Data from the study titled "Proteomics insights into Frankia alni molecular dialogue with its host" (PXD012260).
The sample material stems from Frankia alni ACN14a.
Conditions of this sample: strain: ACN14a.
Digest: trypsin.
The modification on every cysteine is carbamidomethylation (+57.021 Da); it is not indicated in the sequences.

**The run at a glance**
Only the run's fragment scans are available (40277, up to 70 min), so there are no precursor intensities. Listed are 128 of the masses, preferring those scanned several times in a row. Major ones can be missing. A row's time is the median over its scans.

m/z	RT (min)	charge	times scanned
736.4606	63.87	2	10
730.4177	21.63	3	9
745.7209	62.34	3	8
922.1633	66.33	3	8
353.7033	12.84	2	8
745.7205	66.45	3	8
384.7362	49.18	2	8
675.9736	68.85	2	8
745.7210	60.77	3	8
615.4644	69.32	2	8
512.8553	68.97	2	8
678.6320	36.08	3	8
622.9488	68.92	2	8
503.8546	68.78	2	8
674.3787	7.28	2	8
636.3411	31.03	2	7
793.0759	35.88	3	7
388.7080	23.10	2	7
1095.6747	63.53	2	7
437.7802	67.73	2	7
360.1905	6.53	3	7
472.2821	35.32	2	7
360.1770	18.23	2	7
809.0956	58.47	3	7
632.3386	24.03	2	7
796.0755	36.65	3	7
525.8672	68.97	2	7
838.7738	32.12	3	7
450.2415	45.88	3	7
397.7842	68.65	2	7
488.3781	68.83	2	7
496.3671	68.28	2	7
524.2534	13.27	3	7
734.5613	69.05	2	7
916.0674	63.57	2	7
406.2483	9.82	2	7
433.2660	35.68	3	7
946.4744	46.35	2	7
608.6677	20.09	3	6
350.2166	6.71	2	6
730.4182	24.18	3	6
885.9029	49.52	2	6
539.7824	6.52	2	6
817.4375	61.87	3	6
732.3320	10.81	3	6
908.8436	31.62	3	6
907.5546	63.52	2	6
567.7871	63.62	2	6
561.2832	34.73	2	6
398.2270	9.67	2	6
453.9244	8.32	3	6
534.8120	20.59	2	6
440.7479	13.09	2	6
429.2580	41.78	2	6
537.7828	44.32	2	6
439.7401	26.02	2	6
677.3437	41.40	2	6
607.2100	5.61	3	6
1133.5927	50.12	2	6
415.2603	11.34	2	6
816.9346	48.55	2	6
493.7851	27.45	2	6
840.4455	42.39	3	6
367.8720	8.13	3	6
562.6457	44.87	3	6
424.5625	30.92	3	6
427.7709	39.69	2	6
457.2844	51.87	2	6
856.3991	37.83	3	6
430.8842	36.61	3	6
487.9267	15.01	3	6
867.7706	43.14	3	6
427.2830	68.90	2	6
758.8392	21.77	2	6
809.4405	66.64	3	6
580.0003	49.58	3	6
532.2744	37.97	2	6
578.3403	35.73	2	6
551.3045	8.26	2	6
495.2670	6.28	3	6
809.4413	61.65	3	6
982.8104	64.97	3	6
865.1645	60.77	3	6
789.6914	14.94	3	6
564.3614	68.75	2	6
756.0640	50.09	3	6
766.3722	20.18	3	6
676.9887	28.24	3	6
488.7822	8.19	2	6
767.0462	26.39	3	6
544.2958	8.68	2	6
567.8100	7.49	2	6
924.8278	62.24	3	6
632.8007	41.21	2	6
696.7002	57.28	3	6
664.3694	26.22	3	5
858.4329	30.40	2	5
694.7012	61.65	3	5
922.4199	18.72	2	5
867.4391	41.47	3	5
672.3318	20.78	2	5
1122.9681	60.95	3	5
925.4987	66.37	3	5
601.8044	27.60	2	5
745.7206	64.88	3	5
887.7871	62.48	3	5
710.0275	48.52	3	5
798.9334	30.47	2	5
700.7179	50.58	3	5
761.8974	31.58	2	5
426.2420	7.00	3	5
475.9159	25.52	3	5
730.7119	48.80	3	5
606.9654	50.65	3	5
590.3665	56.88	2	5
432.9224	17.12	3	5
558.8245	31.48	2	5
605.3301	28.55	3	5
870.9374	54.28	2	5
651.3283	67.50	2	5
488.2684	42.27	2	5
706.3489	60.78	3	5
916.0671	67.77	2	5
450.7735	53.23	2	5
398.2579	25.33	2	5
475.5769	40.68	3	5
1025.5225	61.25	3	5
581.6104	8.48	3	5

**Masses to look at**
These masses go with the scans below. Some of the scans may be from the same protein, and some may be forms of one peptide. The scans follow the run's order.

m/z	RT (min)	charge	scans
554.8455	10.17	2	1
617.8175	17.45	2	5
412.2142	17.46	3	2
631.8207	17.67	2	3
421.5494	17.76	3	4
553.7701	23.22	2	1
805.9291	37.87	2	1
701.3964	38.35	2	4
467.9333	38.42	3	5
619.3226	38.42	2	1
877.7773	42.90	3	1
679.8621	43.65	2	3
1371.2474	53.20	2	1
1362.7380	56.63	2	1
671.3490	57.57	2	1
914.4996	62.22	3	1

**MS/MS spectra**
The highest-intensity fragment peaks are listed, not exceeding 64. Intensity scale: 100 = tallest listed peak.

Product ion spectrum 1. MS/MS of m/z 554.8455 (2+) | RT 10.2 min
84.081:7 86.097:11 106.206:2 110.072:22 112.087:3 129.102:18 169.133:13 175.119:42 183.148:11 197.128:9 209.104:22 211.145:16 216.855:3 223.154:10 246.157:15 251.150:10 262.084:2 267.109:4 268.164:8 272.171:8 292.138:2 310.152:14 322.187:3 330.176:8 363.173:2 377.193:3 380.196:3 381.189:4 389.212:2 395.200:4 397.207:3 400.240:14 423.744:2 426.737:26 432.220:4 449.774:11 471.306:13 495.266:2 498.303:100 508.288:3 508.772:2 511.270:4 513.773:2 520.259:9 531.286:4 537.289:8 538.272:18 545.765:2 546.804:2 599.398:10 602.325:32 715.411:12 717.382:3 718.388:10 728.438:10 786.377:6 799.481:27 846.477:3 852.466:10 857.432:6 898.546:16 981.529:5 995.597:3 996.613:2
Marked peaks:
| m/z | ion |
|---|---|
| 175.119 | y1 |
| 272.171 | y2 |
| 471.306 | y4 |
| 599.398 | y5 |
| 728.438 | y6 |
| 799.481 | y7 |
| 400.240 | y7++ |
| 898.546 | y8 |
| 449.774 | y8++ |
| 995.597 | y9 |
| 498.303 | y9++ |
| 211.145 | b2 |
| 183.148 | a2 |
| 169.133 | internal-PV-CO |
| 197.128 | internal-PV |
| 268.164 | internal-PVA |
| 397.207 | internal-PVAE |
| 84.081 | Imm-K-NH3 |
| 86.097 | Imm-L/I |
| 112.087 | Imm-R-NH3 |
Possible identities:
- IPVAEKAKPR (99%)
Protein: Molecular chaperone Hsp18 (Small heat shock protein) (Hsp18, Q0RIJ5)
Likely co-fragmented peptide: KEHIAVGEAR, charge 2, m/z 555.31; its peaks: y2 246.157, y4 432.220, b4 508.288, y5 531.286, y6 602.325, y7 715.411, y8 852.466

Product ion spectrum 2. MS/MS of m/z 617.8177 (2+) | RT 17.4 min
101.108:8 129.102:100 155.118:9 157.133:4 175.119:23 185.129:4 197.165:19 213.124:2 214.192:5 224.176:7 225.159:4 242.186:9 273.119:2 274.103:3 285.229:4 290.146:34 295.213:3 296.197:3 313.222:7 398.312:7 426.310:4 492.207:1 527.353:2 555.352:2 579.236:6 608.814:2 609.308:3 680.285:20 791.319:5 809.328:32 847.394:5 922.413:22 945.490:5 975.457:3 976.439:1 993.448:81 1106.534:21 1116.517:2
Marked peaks:
| m/z | ion |
|---|---|
| 175.119 | y1 |
| 290.146 | y2 |
| 492.207 | y4 |
| 579.236 | y5 |
| 680.285 | y6 |
| 809.328 | y7 |
| 922.413 | y8 |
| 993.448 | y9 |
| 1106.534 | y10 |
| 242.186 | b2 |
| 313.222 | b3 |
| 426.310 | b4 |
| 555.352 | b5 |
| 945.490 | b9 |
| 273.119 | y2-NH3 |
| 791.319 | y7-H2O |
| 224.176 | b2-H2O |
| 225.159 | b2-NH3 |
| 295.213 | b3-H2O |
| 296.197 | b3-NH3 |
| 101.108 | a1 |
| 214.192 | a2 |
| 285.229 | a3 |
| 398.312 | a4 |
| 527.353 | a5 |
| 608.814 | prec-H2O++ |
| 609.308 | prec-NH3++ |
| 157.133 | internal-IA-CO |
| 185.129 | internal-IA |
Possible identities:
- KIAIETSSDDR (99%)
Protein: Molecular chaperone Hsp18 (Small heat shock protein) (Hsp18, Q0RIJ5)

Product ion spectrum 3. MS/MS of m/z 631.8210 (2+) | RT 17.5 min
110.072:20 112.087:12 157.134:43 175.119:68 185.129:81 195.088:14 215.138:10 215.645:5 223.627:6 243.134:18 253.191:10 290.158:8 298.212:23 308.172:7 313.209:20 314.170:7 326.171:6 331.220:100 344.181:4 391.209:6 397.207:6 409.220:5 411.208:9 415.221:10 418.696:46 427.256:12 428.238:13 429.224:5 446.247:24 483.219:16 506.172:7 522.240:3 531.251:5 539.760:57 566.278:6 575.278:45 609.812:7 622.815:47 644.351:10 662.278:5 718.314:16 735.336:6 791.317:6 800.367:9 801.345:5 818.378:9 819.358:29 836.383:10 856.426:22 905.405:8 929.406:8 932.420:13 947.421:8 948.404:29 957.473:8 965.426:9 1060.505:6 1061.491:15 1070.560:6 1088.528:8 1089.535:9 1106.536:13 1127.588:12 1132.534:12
Marked peaks:
| m/z | ion |
|---|---|
| 175.119 | y1 |
| 331.220 | y2 |
| 446.247 | y3 |
| 735.336 | y6 |
| 836.383 | y7 |
| 418.696 | y7++ |
| 965.426 | y8 |
| 483.219 | y8++ |
| 539.760 | y9++ |
| 575.278 | y10++ |
| 185.129 | b2 |
| 298.212 | b3 |
| 427.256 | b4 |
| 932.420 | b9 |
| 1088.528 | b10 |
| 313.209 | y2-H2O |
| 428.238 | y3-H2O |
| 429.224 | y3-NH3 |
| 718.314 | y6-NH3 |
| 818.378 | y7-H2O |
| 819.358 | y7-NH3 |
| 947.421 | y8-H2O |
| 948.404 | y8-NH3 |
| 1060.505 | y9-H2O |
| 1061.491 | y9-NH3 |
| 531.251 | y9-NH3++ |
| 566.278 | y10-H2O++ |
| 157.134 | a2 |
| 622.815 | prec-H2O++ |
| 215.138 | internal-IE-CO |
| 243.134 | internal-IE |
| 314.170 | internal-AIE |
| 326.171 | internal-IET-H2O |
| 344.181 | internal-IET |
| 415.221 | internal-AIET |
| 112.087 | Imm-R-NH3 |
| 1089.535 | b10 M+1 |
Possible identities:
- IAIETSSDDRR (99%)
Protein: Molecular chaperone Hsp18 (Small heat shock protein) (Hsp18, Q0RIJ5)

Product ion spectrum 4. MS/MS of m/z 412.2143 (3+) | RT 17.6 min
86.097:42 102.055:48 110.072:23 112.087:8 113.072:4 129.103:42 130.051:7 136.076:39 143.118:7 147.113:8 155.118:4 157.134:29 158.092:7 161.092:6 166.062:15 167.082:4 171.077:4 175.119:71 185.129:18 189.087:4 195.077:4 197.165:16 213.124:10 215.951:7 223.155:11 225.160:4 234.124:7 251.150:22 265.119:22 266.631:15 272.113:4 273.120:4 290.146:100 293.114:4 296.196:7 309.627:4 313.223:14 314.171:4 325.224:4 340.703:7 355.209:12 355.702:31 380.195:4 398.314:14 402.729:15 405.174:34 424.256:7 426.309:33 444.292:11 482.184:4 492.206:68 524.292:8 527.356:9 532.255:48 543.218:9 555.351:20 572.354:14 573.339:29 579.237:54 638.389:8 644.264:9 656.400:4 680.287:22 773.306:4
Same neutral mass as scan 2, at another charge and at about the same time. Recurring here: that scan's b3, b4, b5, y1, y2, y4, y5 and y6.
Marked peaks:
| m/z | ion |
|---|---|
| 175.119 | y1 |
| 290.146 | y2 |
| 405.174 | y3 |
| 492.206 | y4 |
| 579.237 | y5 |
| 680.287 | y6 |
| 313.223 | b3 |
| 426.309 | b4 |
| 555.351 | b5 |
| 656.400 | b6 |
| 158.092 | y1-NH3 |
| 273.120 | y2-NH3 |
| 225.160 | b2-NH3 |
| 296.196 | b3-NH3 |
| 638.389 | b6-H2O |
| 398.314 | a4 |
| 527.356 | a5 |
| 157.134 | internal-IA-CO |
| 161.092 | internal-TS-CO |
| 171.077 | internal-TS-H2O |
| 185.129 | internal-IA |
| 189.087 | internal-TS |
| 314.171 | internal-AIE |
| 86.097 | Imm-L/I |
| 102.055 | Imm-E |
| 112.087 | Imm-R-NH3 |
Possible identities:
- KIAIETSSDDR (99%)
Protein: Molecular chaperone Hsp18 (Small heat shock protein) (Hsp18, Q0RIJ5)

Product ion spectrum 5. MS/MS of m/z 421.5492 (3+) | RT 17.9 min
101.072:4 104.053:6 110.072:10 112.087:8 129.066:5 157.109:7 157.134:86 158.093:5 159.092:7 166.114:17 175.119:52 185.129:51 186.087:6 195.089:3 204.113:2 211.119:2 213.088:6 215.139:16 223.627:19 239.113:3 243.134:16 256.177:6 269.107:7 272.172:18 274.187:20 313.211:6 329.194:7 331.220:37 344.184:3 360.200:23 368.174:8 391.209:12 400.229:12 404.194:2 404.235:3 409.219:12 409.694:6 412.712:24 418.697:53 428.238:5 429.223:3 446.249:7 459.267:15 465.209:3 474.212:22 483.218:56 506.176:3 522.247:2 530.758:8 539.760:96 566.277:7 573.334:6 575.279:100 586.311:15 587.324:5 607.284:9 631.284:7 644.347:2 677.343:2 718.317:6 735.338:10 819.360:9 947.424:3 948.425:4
The same neutral mass as scan 3, at another charge and at about the same time. Shared peaks include that scan's y1, y2, y3, y6, y7++, y8++, y9++ and y10++.
Marked peaks:
| m/z | ion |
|---|---|
| 175.119 | y1 |
| 331.220 | y2 |
| 166.114 | y2++ |
| 446.249 | y3 |
| 223.627 | y3++ |
| 735.338 | y6 |
| 368.174 | y6++ |
| 418.697 | y7++ |
| 483.218 | y8++ |
| 539.760 | y9++ |
| 575.279 | y10++ |
| 185.129 | b2 |
| 157.109 | y1-H2O |
| 158.093 | y1-NH3 |
| 313.211 | y2-H2O |
| 428.238 | y3-H2O |
| 429.223 | y3-NH3 |
| 631.284 | y5-NH3 |
| 718.317 | y6-NH3 |
| 819.360 | y7-NH3 |
| 409.694 | y7-H2O++ |
| 947.424 | y8-H2O |
| 474.212 | y8-H2O++ |
| 530.758 | y9-H2O++ |
| 566.277 | y10-H2O++ |
| 157.134 | a2 |
| 215.139 | internal-IE-CO |
| 243.134 | internal-IE |
| 344.184 | internal-IET |
| 112.087 | Imm-R-NH3 |
Possible identities:
- IAIETSSDDRR (99%)
Protein: Molecular chaperone Hsp18 (Small heat shock protein) (Hsp18, Q0RIJ5)
Likely co-fragmented peptide: HGLTPDGQVGQR, charge 3, m/z 422.22; its peaks: b2 195.089, y3 360.200, b4 409.219, y4 459.267, y5 587.324, y6 644.347

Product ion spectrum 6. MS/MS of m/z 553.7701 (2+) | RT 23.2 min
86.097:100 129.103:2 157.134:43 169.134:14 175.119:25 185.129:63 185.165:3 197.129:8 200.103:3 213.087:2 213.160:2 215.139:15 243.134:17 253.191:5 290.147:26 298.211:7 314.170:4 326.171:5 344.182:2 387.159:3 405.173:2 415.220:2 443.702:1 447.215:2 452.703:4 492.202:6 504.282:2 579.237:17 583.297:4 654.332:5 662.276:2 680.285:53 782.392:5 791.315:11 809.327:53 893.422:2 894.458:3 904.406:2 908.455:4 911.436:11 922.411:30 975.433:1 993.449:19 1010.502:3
Against scan 2, this peptide measures about 128.10 Da lighter. The peaks in common include that scan's y1, y2, y4, y5, y6, y7, y8 and y9. Shifted by that mass: that scan's b3 to 185.129 (b2 here), b4 to 298.211 (b3 here).
Marked peaks:
| m/z | ion |
|---|---|
| 175.119 | y1 |
| 290.147 | y2 |
| 405.173 | y3 |
| 492.202 | y4 |
| 579.237 | y5 |
| 680.285 | y6 |
| 809.327 | y7 |
| 922.411 | y8 |
| 993.449 | y9 |
| 185.129 | b2 |
| 298.211 | b3 |
| 387.159 | y3-H2O |
| 662.276 | y6-H2O |
| 791.315 | y7-H2O |
| 904.406 | y8-H2O |
| 452.703 | y8-H2O++ |
| 975.433 | y9-H2O |
| 157.134 | a2 |
| 215.139 | internal-IE-CO |
| 243.134 | internal-IE |
| 314.170 | internal-AIE |
| 326.171 | internal-IET-H2O |
| 344.182 | internal-IET |
| 415.220 | internal-AIET |
| 86.097 | Imm-L/I |
Possible identities:
- IAIETSSDDR (99%)
Protein: Molecular chaperone Hsp18 (Small heat shock protein) (Hsp18, Q0RIJ5)

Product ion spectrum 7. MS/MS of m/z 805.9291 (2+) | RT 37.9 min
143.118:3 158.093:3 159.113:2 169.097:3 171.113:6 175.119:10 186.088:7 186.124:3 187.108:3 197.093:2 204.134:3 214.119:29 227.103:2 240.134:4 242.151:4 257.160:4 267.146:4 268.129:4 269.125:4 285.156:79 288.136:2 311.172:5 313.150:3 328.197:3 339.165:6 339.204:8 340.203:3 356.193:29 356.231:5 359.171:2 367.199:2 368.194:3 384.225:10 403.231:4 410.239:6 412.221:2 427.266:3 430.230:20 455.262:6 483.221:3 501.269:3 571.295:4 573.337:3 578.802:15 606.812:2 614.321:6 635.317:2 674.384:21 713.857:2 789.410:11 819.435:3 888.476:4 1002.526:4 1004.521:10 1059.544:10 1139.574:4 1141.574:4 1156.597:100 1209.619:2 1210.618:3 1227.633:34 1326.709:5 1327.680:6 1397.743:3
Marked peaks:
| m/z | ion |
|---|---|
| 175.119 | y1 |
| 403.231 | y3 |
| 573.337 | y5 |
| 674.384 | y6 |
| 789.410 | y7 |
| 888.476 | y8 |
| 1002.526 | y9 |
| 1059.544 | y10 |
| 1156.597 | y11 |
| 578.802 | y11++ |
| 1227.633 | y12 |
| 614.321 | y12++ |
| 1326.709 | y13 |
| 1397.743 | y14 |
| 214.119 | b2 |
| 285.156 | b3 |
| 384.225 | b4 |
| 455.262 | b5 |
| 158.093 | y1-NH3 |
| 1139.574 | y11-NH3 |
| 1209.619 | y12-H2O |
| 1210.618 | y12-NH3 |
| 197.093 | b2-NH3 |
| 267.146 | b3-H2O |
| 268.129 | b3-NH3 |
| 367.199 | b4-NH3 |
| 186.124 | a2 |
| 257.160 | a3 |
| 356.231 | a4 |
| 427.266 | a5 |
| 143.118 | internal-AV-CO |
| 169.097 | internal-AP |
| 171.113 | internal-AV |
| 186.088 | internal-NA |
| 242.151 | internal-AVA |
| 269.125 | internal-PGN |
| 339.204 | internal-AVAP |
| 356.193 | internal-NAVA |
| 368.194 | internal-PGNV |
| 483.221 | internal-PGNVD |
Possible identities:
- VNAVAPGNVDTGIVER (99%)
Protein: Oxidoreductase, short chain dehydrogenase/reductase family (FRAAL4712, Q0RGN4)

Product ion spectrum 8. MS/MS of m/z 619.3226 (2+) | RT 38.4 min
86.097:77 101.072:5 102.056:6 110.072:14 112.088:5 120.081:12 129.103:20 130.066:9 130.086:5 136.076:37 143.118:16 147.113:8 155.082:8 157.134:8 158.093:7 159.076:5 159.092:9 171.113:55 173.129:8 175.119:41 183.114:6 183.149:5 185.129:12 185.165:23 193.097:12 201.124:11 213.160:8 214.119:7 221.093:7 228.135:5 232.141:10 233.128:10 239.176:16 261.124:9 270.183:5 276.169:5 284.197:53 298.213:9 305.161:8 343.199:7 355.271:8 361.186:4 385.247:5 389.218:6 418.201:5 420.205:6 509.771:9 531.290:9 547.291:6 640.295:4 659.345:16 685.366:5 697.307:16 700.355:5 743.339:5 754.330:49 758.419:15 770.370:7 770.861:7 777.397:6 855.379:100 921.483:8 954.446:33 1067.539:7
Marked peaks:
| m/z | ion |
|---|---|
| 175.119 | y1 |
| 232.141 | y2 |
| 420.205 | y4 |
| 697.307 | y7 |
| 754.330 | y8 |
| 855.379 | y9 |
| 954.446 | y10 |
| 1067.539 | y11 |
| 171.113 | b2 |
| 284.197 | b3 |
| 158.093 | y1-NH3 |
| 143.118 | a2 |
| 157.134 | internal-AL-CO |
| 159.076 | internal-TG |
| 173.129 | internal-VT-CO |
| 183.114 | internal-VT-H2O |
| 185.129 | internal-AL |
| 185.165 | internal-LV-CO |
| 201.124 | internal-VT |
| 213.160 | internal-LV |
| 385.247 | internal-ALVT |
| 86.097 | Imm-L/I |
| 112.088 | Imm-R-NH3 |
| 136.076 | Imm-Y |
Possible identities:
- VALVTGGGYGMGR (99%)
Protein: Oxidoreductase, short chain dehydrogenase/reductase family (FRAAL4712, Q0RGN4)
Likely co-fragmented peptide: YGPYVQLGEGR, charge 2, m/z 619.81; its peaks: b2 221.093, y3 361.186, y4 418.201, y5 531.290, y6 659.345, y7 758.419, y8 921.483

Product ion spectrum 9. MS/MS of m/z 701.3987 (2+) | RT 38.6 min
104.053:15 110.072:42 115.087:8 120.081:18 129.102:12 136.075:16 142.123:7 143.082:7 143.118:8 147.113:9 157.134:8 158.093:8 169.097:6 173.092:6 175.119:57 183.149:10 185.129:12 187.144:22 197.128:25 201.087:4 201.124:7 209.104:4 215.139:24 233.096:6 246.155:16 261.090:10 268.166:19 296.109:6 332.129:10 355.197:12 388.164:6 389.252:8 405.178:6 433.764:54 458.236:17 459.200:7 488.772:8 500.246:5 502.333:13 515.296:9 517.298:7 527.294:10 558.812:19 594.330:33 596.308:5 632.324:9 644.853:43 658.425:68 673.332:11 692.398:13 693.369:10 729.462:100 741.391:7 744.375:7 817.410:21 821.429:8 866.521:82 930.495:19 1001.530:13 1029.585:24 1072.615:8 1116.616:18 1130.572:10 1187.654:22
Marked peaks:
| m/z | ion |
|---|---|
| 175.119 | y1 |
| 389.252 | y3 |
| 502.333 | y4 |
| 658.425 | y6 |
| 729.462 | y7 |
| 866.521 | y8 |
| 433.764 | y8++ |
| 1029.585 | y9 |
| 515.296 | y9++ |
| 1116.616 | y10 |
| 558.812 | y10++ |
| 1187.654 | y11 |
| 594.330 | y11++ |
| 644.853 | y12++ |
| 215.139 | b2 |
| 673.332 | b6 |
| 744.375 | b7 |
| 158.093 | y1-NH3 |
| 197.128 | b2-H2O |
| 268.166 | b3-H2O |
| 355.197 | b4-H2O |
| 187.144 | a2 |
| 173.092 | internal-TA |
| 209.104 | internal-HA |
| 388.164 | internal-SYH |
| 459.200 | internal-ASYH |
| 110.072 | Imm-H |
| 136.075 | Imm-Y |
Possible identities:
- ITASYHAGVLTLR (99%)
Protein: Molecular chaperone Hsp18 (Small heat shock protein) (Hsp18, Q0RIJ5)
Likely co-fragmented peptide: AAMEALNADLQEK, charge 2, m/z 702.34; its peaks: b2 143.082, y1 147.113, y4 517.298, y5 632.324, y7 817.410, y8 930.495, y9 1001.530, y10 1130.572

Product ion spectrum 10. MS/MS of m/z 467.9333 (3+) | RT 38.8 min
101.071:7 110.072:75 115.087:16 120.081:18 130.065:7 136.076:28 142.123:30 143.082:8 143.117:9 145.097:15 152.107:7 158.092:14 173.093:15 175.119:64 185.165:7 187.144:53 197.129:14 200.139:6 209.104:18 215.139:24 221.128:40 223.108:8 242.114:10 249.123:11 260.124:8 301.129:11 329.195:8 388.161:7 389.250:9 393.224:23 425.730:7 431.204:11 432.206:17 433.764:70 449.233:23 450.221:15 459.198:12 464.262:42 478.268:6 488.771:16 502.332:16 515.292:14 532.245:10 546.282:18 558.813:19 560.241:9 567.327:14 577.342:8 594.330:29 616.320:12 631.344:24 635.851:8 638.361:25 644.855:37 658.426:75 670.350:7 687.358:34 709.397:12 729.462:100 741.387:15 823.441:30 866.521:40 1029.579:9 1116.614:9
Same neutral mass as scan 9, in a different charge state and at about the same time. The peaks in common include scan 9's y8, y8++, y9, y9++, y10, y10++, y11++ and y12++.
Marked peaks:
| m/z | ion |
|---|---|
| 175.119 | y1 |
| 389.250 | y3 |
| 502.332 | y4 |
| 658.426 | y6 |
| 729.462 | y7 |
| 866.521 | y8 |
| 433.764 | y8++ |
| 1029.579 | y9 |
| 515.292 | y9++ |
| 1116.614 | y10 |
| 558.813 | y10++ |
| 594.330 | y11++ |
| 644.855 | y12++ |
| 215.139 | b2 |
| 158.092 | y1-NH3 |
| 635.851 | y12-H2O++ |
| 197.129 | b2-H2O |
| 187.144 | a2 |
| 145.097 | internal-TA-CO |
| 173.093 | internal-TA |
| 209.104 | internal-HA |
| 242.114 | internal-TAS-H2O |
| 260.124 | internal-TAS |
| 301.129 | internal-YH |
| 388.161 | internal-SYH |
| 459.198 | internal-ASYH |
| 110.072 | Imm-H |
| 136.076 | Imm-Y |
Possible identities:
- ITASYHAGVLTLR (99%)
Protein: Molecular chaperone Hsp18 (Small heat shock protein) (Hsp18, Q0RIJ5)

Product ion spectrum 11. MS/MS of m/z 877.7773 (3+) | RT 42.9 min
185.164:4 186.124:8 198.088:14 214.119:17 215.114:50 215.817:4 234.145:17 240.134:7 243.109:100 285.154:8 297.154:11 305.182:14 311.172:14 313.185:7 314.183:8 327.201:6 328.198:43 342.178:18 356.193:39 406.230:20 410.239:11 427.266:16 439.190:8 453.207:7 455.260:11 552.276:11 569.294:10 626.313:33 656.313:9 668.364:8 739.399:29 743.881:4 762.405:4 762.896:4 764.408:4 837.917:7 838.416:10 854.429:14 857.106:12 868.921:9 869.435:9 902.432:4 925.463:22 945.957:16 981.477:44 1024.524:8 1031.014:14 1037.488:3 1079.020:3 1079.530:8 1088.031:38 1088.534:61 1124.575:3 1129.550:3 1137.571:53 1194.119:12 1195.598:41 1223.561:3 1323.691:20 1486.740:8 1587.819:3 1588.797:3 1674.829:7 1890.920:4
Marked peaks:
| m/z | ion |
|---|---|
| 234.145 | y2 |
| 305.182 | y3 |
| 406.230 | y4 |
| 285.154 | y5++ |
| 626.313 | y6 |
| 854.429 | y8 |
| 925.463 | y9 |
| 1024.524 | y10 |
| 1195.598 | y12 |
| 1323.691 | y13 |
| 1486.740 | y14 |
| 743.881 | y14++ |
| 1587.819 | y15 |
| 1674.829 | y16 |
| 837.917 | y16++ |
| 902.432 | y17++ |
| 981.477 | y19++ |
| 1088.031 | y21++ |
| 1137.571 | y22++ |
| 1194.119 | y23++ |
| 243.109 | b4 |
| 356.193 | b5 |
| 455.260 | b6 |
| 569.294 | b7 |
| 668.364 | b8 |
| 739.399 | b9 |
| 1890.920 | b20 |
| 945.957 | b20++ |
| 1031.014 | b22++ |
| 1079.020 | y21-H2O++ |
| 1079.530 | y21-NH3++ |
| 552.276 | b7-NH3 |
| 215.114 | a4 |
| 328.198 | a5 |
| 427.266 | a6 |
| 186.124 | internal-KG |
| 214.119 | internal-VN |
| 313.185 | internal-VNV |
| 327.201 | internal-IVN |
| 342.178 | internal-GNVA |
| 838.416 | y16++ M+1 |
| 1088.534 | y21++ M+1 |
Possible identities:
- GGGAIVNVASESTYKGNVADIGYTASK via the M+2 peak (99%)
Protein: Oxidoreductase, short chain dehydrogenase/reductase family (FRAAL4712, Q0RGN4)

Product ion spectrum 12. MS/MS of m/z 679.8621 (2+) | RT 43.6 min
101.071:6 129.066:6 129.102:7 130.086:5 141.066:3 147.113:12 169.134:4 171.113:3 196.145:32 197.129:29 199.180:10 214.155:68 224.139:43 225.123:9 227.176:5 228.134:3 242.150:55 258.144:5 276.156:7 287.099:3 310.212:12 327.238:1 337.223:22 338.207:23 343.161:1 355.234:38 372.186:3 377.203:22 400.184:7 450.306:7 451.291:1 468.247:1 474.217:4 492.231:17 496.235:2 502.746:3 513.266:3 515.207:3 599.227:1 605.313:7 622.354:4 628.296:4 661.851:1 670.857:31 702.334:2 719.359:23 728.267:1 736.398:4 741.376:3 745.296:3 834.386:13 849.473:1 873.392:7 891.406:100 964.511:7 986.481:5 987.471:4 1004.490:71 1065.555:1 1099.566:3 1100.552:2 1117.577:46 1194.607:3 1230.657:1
Marked peaks:
| m/z | ion |
|---|---|
| 147.113 | y1 |
| 276.156 | y2 |
| 377.203 | y3 |
| 492.231 | y4 |
| 605.313 | y5 |
| 719.359 | y6 |
| 834.386 | y7 |
| 891.406 | y8 |
| 1004.490 | y9 |
| 502.746 | y9++ |
| 1117.577 | y10 |
| 1230.657 | y11 |
| 242.150 | b2 |
| 355.234 | b3 |
| 129.102 | y1-H2O |
| 130.086 | y1-NH3 |
| 258.144 | y2-H2O |
| 474.217 | y4-H2O |
| 702.334 | y6-NH3 |
| 873.392 | y8-H2O |
| 986.481 | y9-H2O |
| 987.471 | y9-NH3 |
| 1099.566 | y10-H2O |
| 1100.552 | y10-NH3 |
| 224.139 | b2-H2O |
| 225.123 | b2-NH3 |
| 337.223 | b3-H2O |
| 338.207 | b3-NH3 |
| 450.306 | b4-H2O |
| 451.291 | b4-NH3 |
| 622.354 | b6-H2O |
| 736.398 | b7-H2O |
| 964.511 | b9-H2O |
| 1065.555 | b10-H2O |
| 1194.607 | b11-H2O |
| 101.071 | a1 |
| 214.155 | a2 |
| 327.238 | a3 |
| 670.857 | prec-H2O++ |
| 171.113 | internal-LG |
| 199.180 | internal-LI-CO |
| 227.176 | internal-LI |
| 228.134 | internal-NL |
| 287.099 | internal-GDN |
| 343.161 | internal-DNL |
| 400.184 | internal-LGDN |
Possible identities:
- QLILGDNLDTEK (99%)
Protein: Molecular chaperone Hsp18 (Small heat shock protein) (Hsp18, Q0RIJ5)

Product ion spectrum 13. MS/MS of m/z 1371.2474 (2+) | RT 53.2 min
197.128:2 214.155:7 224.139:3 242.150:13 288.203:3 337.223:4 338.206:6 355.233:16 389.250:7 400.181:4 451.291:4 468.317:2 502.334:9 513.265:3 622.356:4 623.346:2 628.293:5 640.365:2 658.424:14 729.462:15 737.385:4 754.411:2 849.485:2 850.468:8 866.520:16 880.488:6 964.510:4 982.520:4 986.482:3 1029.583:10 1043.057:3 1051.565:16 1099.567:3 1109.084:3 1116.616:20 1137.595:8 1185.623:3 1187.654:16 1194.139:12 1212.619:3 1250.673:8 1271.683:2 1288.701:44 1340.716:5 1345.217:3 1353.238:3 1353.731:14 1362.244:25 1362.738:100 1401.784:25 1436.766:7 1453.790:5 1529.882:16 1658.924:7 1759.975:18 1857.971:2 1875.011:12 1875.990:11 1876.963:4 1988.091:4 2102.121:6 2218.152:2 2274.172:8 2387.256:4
Compared with scan 9, this peptide measures about 1339.70 Da heavier. Recurring here: that scan's y3, y4, y6, y7, y8, y9, y10 and y11.
Marked peaks:
| m/z | ion |
|---|---|
| 288.203 | y2 |
| 389.250 | y3 |
| 502.334 | y4 |
| 658.424 | y6 |
| 729.462 | y7 |
| 866.520 | y8 |
| 1029.583 | y9 |
| 1116.616 | y10 |
| 1187.654 | y11 |
| 1288.701 | y12 |
| 1401.784 | y13 |
| 1529.882 | y14 |
| 1658.924 | y15 |
| 1759.975 | y16 |
| 880.488 | y16++ |
| 1875.011 | y17 |
| 1988.091 | y18 |
| 2102.121 | y19 |
| 1051.565 | y19++ |
| 1109.084 | y20++ |
| 2274.172 | y21 |
| 1137.595 | y21++ |
| 2387.256 | y22 |
| 1194.139 | y22++ |
| 1250.673 | y23++ |
| 242.150 | b2 |
| 355.233 | b3 |
| 468.317 | b4 |
| 640.365 | b6 |
| 754.411 | b7 |
| 982.520 | b9 |
| 1212.619 | b11 |
| 1340.716 | b12 |
| 1453.790 | b13 |
| 1271.683 | y12-NH3 |
| 1043.057 | y19-NH3++ |
| 1185.623 | y22-NH3++ |
| 224.139 | b2-H2O |
| 337.223 | b3-H2O |
| 338.206 | b3-NH3 |
| 451.291 | b4-NH3 |
| 622.356 | b6-H2O |
| 623.346 | b6-NH3 |
| 737.385 | b7-NH3 |
| 849.485 | b8-H2O |
| 850.468 | b8-NH3 |
| 964.510 | b9-H2O |
| 1436.766 | b13-NH3 |
| 1857.971 | b17-H2O |
| 214.155 | a2 |
| 1362.244 | prec-H2O++ |
| 1362.738 | prec-NH3++ |
| 400.181 | internal-LGDN |
Possible identities:
- QLILGDNLDTEKITASYHAGVLTLR (99%)
Protein: Molecular chaperone Hsp18 (Small heat shock protein) (Hsp18, Q0RIJ5)

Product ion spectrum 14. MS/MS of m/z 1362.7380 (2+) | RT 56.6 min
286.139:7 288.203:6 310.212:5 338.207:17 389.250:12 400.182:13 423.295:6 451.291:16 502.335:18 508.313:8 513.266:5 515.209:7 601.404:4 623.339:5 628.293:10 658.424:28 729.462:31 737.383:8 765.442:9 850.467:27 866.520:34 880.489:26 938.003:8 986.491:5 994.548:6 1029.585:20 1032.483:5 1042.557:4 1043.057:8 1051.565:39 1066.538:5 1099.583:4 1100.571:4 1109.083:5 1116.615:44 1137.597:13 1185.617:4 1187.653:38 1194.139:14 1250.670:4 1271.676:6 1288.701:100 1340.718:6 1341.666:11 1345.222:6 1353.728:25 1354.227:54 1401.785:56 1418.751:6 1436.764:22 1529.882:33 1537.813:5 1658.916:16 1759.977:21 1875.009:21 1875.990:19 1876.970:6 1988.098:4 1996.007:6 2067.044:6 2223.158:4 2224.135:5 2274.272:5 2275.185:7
Relative to scan 13, this peptide measures about 17.02 Da lighter. Recurring here: that scan's y16++, y17, y18, y19++, y20++, y21++, y22++ and y23++. Shifted by that mass: scan 13's b3 to 338.207, b4 to 451.291, b6 to 623.339, b7 to 737.383, b13 to 1436.764.
Marked peaks:
| m/z | ion |
|---|---|
| 288.203 | y2 |
| 389.250 | y3 |
| 502.335 | y4 |
| 601.404 | y5 |
| 658.424 | y6 |
| 729.462 | y7 |
| 866.520 | y8 |
| 1029.585 | y9 |
| 1116.615 | y10 |
| 1187.653 | y11 |
| 1288.701 | y12 |
| 1401.785 | y13 |
| 1529.882 | y14 |
| 765.442 | y14++ |
| 1658.916 | y15 |
| 1759.977 | y16 |
| 880.489 | y16++ |
| 1875.009 | y17 |
| 938.003 | y17++ |
| 1988.098 | y18 |
| 994.548 | y18++ |
| 1051.565 | y19++ |
| 1109.083 | y20++ |
| 1137.597 | y21++ |
| 1194.139 | y22++ |
| 1250.670 | y23++ |
| 338.207 | b3 |
| 451.291 | b4 |
| 508.313 | b5 |
| 623.339 | b6 |
| 737.383 | b7 |
| 850.467 | b8 |
| 1066.538 | b10 |
| 1436.764 | b13 |
| 1537.813 | b14 |
| 1996.007 | b18 |
| 2067.044 | b19 |
| 1099.583 | y10-NH3 |
| 1271.676 | y12-NH3 |
| 1042.557 | y19-H2O++ |
| 1043.057 | y19-NH3++ |
| 1100.571 | y20-NH3++ |
| 1185.617 | y22-NH3++ |
| 1418.751 | b13-H2O |
| 310.212 | a3 |
| 423.295 | a4 |
| 1353.728 | prec-H2O++ |
| 1354.227 | prec-NH3++ |
| 286.139 | internal-LGD |
| 400.182 | internal-LGDN |
Possible identities:
- (-17.03)-QLILGDNLDTEKITASYHAGVLTLR (99%)
Protein: Molecular chaperone Hsp18 (Small heat shock protein) (Hsp18, Q0RIJ5)

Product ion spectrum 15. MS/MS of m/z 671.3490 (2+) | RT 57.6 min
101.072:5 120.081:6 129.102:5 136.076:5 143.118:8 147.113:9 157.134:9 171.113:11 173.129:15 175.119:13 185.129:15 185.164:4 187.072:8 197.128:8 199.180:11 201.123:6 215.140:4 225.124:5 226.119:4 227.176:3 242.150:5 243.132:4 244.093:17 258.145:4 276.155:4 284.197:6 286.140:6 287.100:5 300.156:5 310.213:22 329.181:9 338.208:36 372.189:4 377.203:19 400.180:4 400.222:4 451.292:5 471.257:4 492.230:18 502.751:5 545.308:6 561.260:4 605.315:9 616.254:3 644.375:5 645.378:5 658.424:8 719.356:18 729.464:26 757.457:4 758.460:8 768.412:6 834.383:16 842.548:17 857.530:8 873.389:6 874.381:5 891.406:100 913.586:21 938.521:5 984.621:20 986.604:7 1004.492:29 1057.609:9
Against scan 12, the neutral mass is about 17.03 Da lighter. Recurring here: scan 12's y3, y4, y5, y6, y7, y8, y9 and y9++. Shifted by that mass: that scan's b2 to 225.124, b3 to 338.208.
Marked peaks:
| m/z | ion |
|---|---|
| 147.113 | y1 |
| 276.155 | y2 |
| 377.203 | y3 |
| 492.230 | y4 |
| 605.315 | y5 |
| 719.356 | y6 |
| 834.383 | y7 |
| 891.406 | y8 |
| 1004.492 | y9 |
| 502.751 | y9++ |
| 225.124 | b2 |
| 338.208 | b3 |
| 451.292 | b4 |
| 129.102 | y1-H2O |
| 258.145 | y2-H2O |
| 873.389 | y8-H2O |
| 874.381 | y8-NH3 |
| 197.128 | a2 |
| 310.213 | a3 |
| 143.118 | internal-LG-CO |
| 171.113 | internal-LG |
| 199.180 | internal-LI-CO |
| 227.176 | internal-LI |
| 284.197 | internal-ILG |
| 286.140 | internal-LGD |
| 287.100 | internal-GDN |
| 400.180 | internal-LGDN |
| 101.072 | Imm-Q |
Possible identities:
- (-17.03)-QLILGDNLDTEK (99%)
Protein: Molecular chaperone Hsp18 (Small heat shock protein) (Hsp18, Q0RIJ5)

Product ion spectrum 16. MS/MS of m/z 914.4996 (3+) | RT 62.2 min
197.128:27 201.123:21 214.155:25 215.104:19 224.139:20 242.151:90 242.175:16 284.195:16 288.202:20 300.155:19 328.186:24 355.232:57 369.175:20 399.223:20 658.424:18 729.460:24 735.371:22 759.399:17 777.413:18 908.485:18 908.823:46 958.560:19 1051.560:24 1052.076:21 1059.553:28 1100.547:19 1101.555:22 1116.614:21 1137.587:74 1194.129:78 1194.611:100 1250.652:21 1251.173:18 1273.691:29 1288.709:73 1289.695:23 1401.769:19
Same neutral mass as scan 13, at another charge, but 9 min later. The peaks in common include scan 13's y7, y10, y12, y13, y19++, y21++, y22++ and y23++.
Marked peaks:
| m/z | ion |
|---|---|
| 288.202 | y2 |
| 658.424 | y6 |
| 729.460 | y7 |
| 1116.614 | y10 |
| 1288.709 | y12 |
| 1401.769 | y13 |
| 1051.560 | y19++ |
| 1137.587 | y21++ |
| 1194.129 | y22++ |
| 1250.652 | y23++ |
| 242.151 | b2 |
| 355.232 | b3 |
| 1100.547 | y20-NH3++ |
| 224.139 | b2-H2O |
| 1194.611 | b11-H2O |
| 214.155 | a2 |
| 908.485 | prec-H2O+++ |
| 908.823 | prec-NH3+++ |
| 284.195 | internal-ILG |
| 399.223 | internal-ILGD |
Possible identities:
- QLILGDNLDTEKITASYHAGVLTLR (90%)
Protein: Molecular chaperone Hsp18 (Small heat shock protein) (Hsp18, Q0RIJ5)

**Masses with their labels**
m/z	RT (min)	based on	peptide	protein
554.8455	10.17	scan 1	IPVAEKAKPR	Hsp18
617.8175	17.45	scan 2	KIAIETSSDDR	Hsp18
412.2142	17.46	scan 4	KIAIETSSDDR	Hsp18
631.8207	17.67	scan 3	IAIETSSDDRR	Hsp18
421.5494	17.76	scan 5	IAIETSSDDRR	Hsp18
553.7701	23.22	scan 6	IAIETSSDDR	Hsp18
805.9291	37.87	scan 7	VNAVAPGNVDTGIVER	Oxidoreductase, short chain dehydrogenase/reductase family (Q0RGN4)
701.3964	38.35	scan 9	ITASYHAGVLTLR	Hsp18
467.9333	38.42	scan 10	ITASYHAGVLTLR	Hsp18
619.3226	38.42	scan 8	VALVTGGGYGMGR	Oxidoreductase, short chain dehydrogenase/reductase family (Q0RGN4)
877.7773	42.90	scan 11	GGGAIVNVASESTYKGNVADIGYTASK via the M+2 peak	Oxidoreductase, short chain dehydrogenase/reductase family (Q0RGN4)
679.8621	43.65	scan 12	QLILGDNLDTEK	Hsp18
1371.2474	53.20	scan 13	QLILGDNLDTEKITASYHAGVLTLR	Hsp18
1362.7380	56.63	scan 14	(-17.03)-QLILGDNLDTEKITASYHAGVLTLR	Hsp18
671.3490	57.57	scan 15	(-17.03)-QLILGDNLDTEK	Hsp18
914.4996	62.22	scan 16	QLILGDNLDTEKITASYHAGVLTLR	Hsp18

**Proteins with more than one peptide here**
- Scans 1, 2, 3, 4, 5, 6, 9, 10, 12, 13, 14, 15 and 16: 7 peptides of Molecular chaperone Hsp18 (Small heat shock protein) (Hsp18, Q0RIJ5). These scans cover residues 93-139 of its 143 residues.
- Scans 7, 8 and 11: 3 peptides of Oxidoreductase, short chain dehydrogenase/reductase family (FRAAL4712, Q0RGN4). These scans cover residues 13-25, 139-165 and 186-201 of its 258 residues.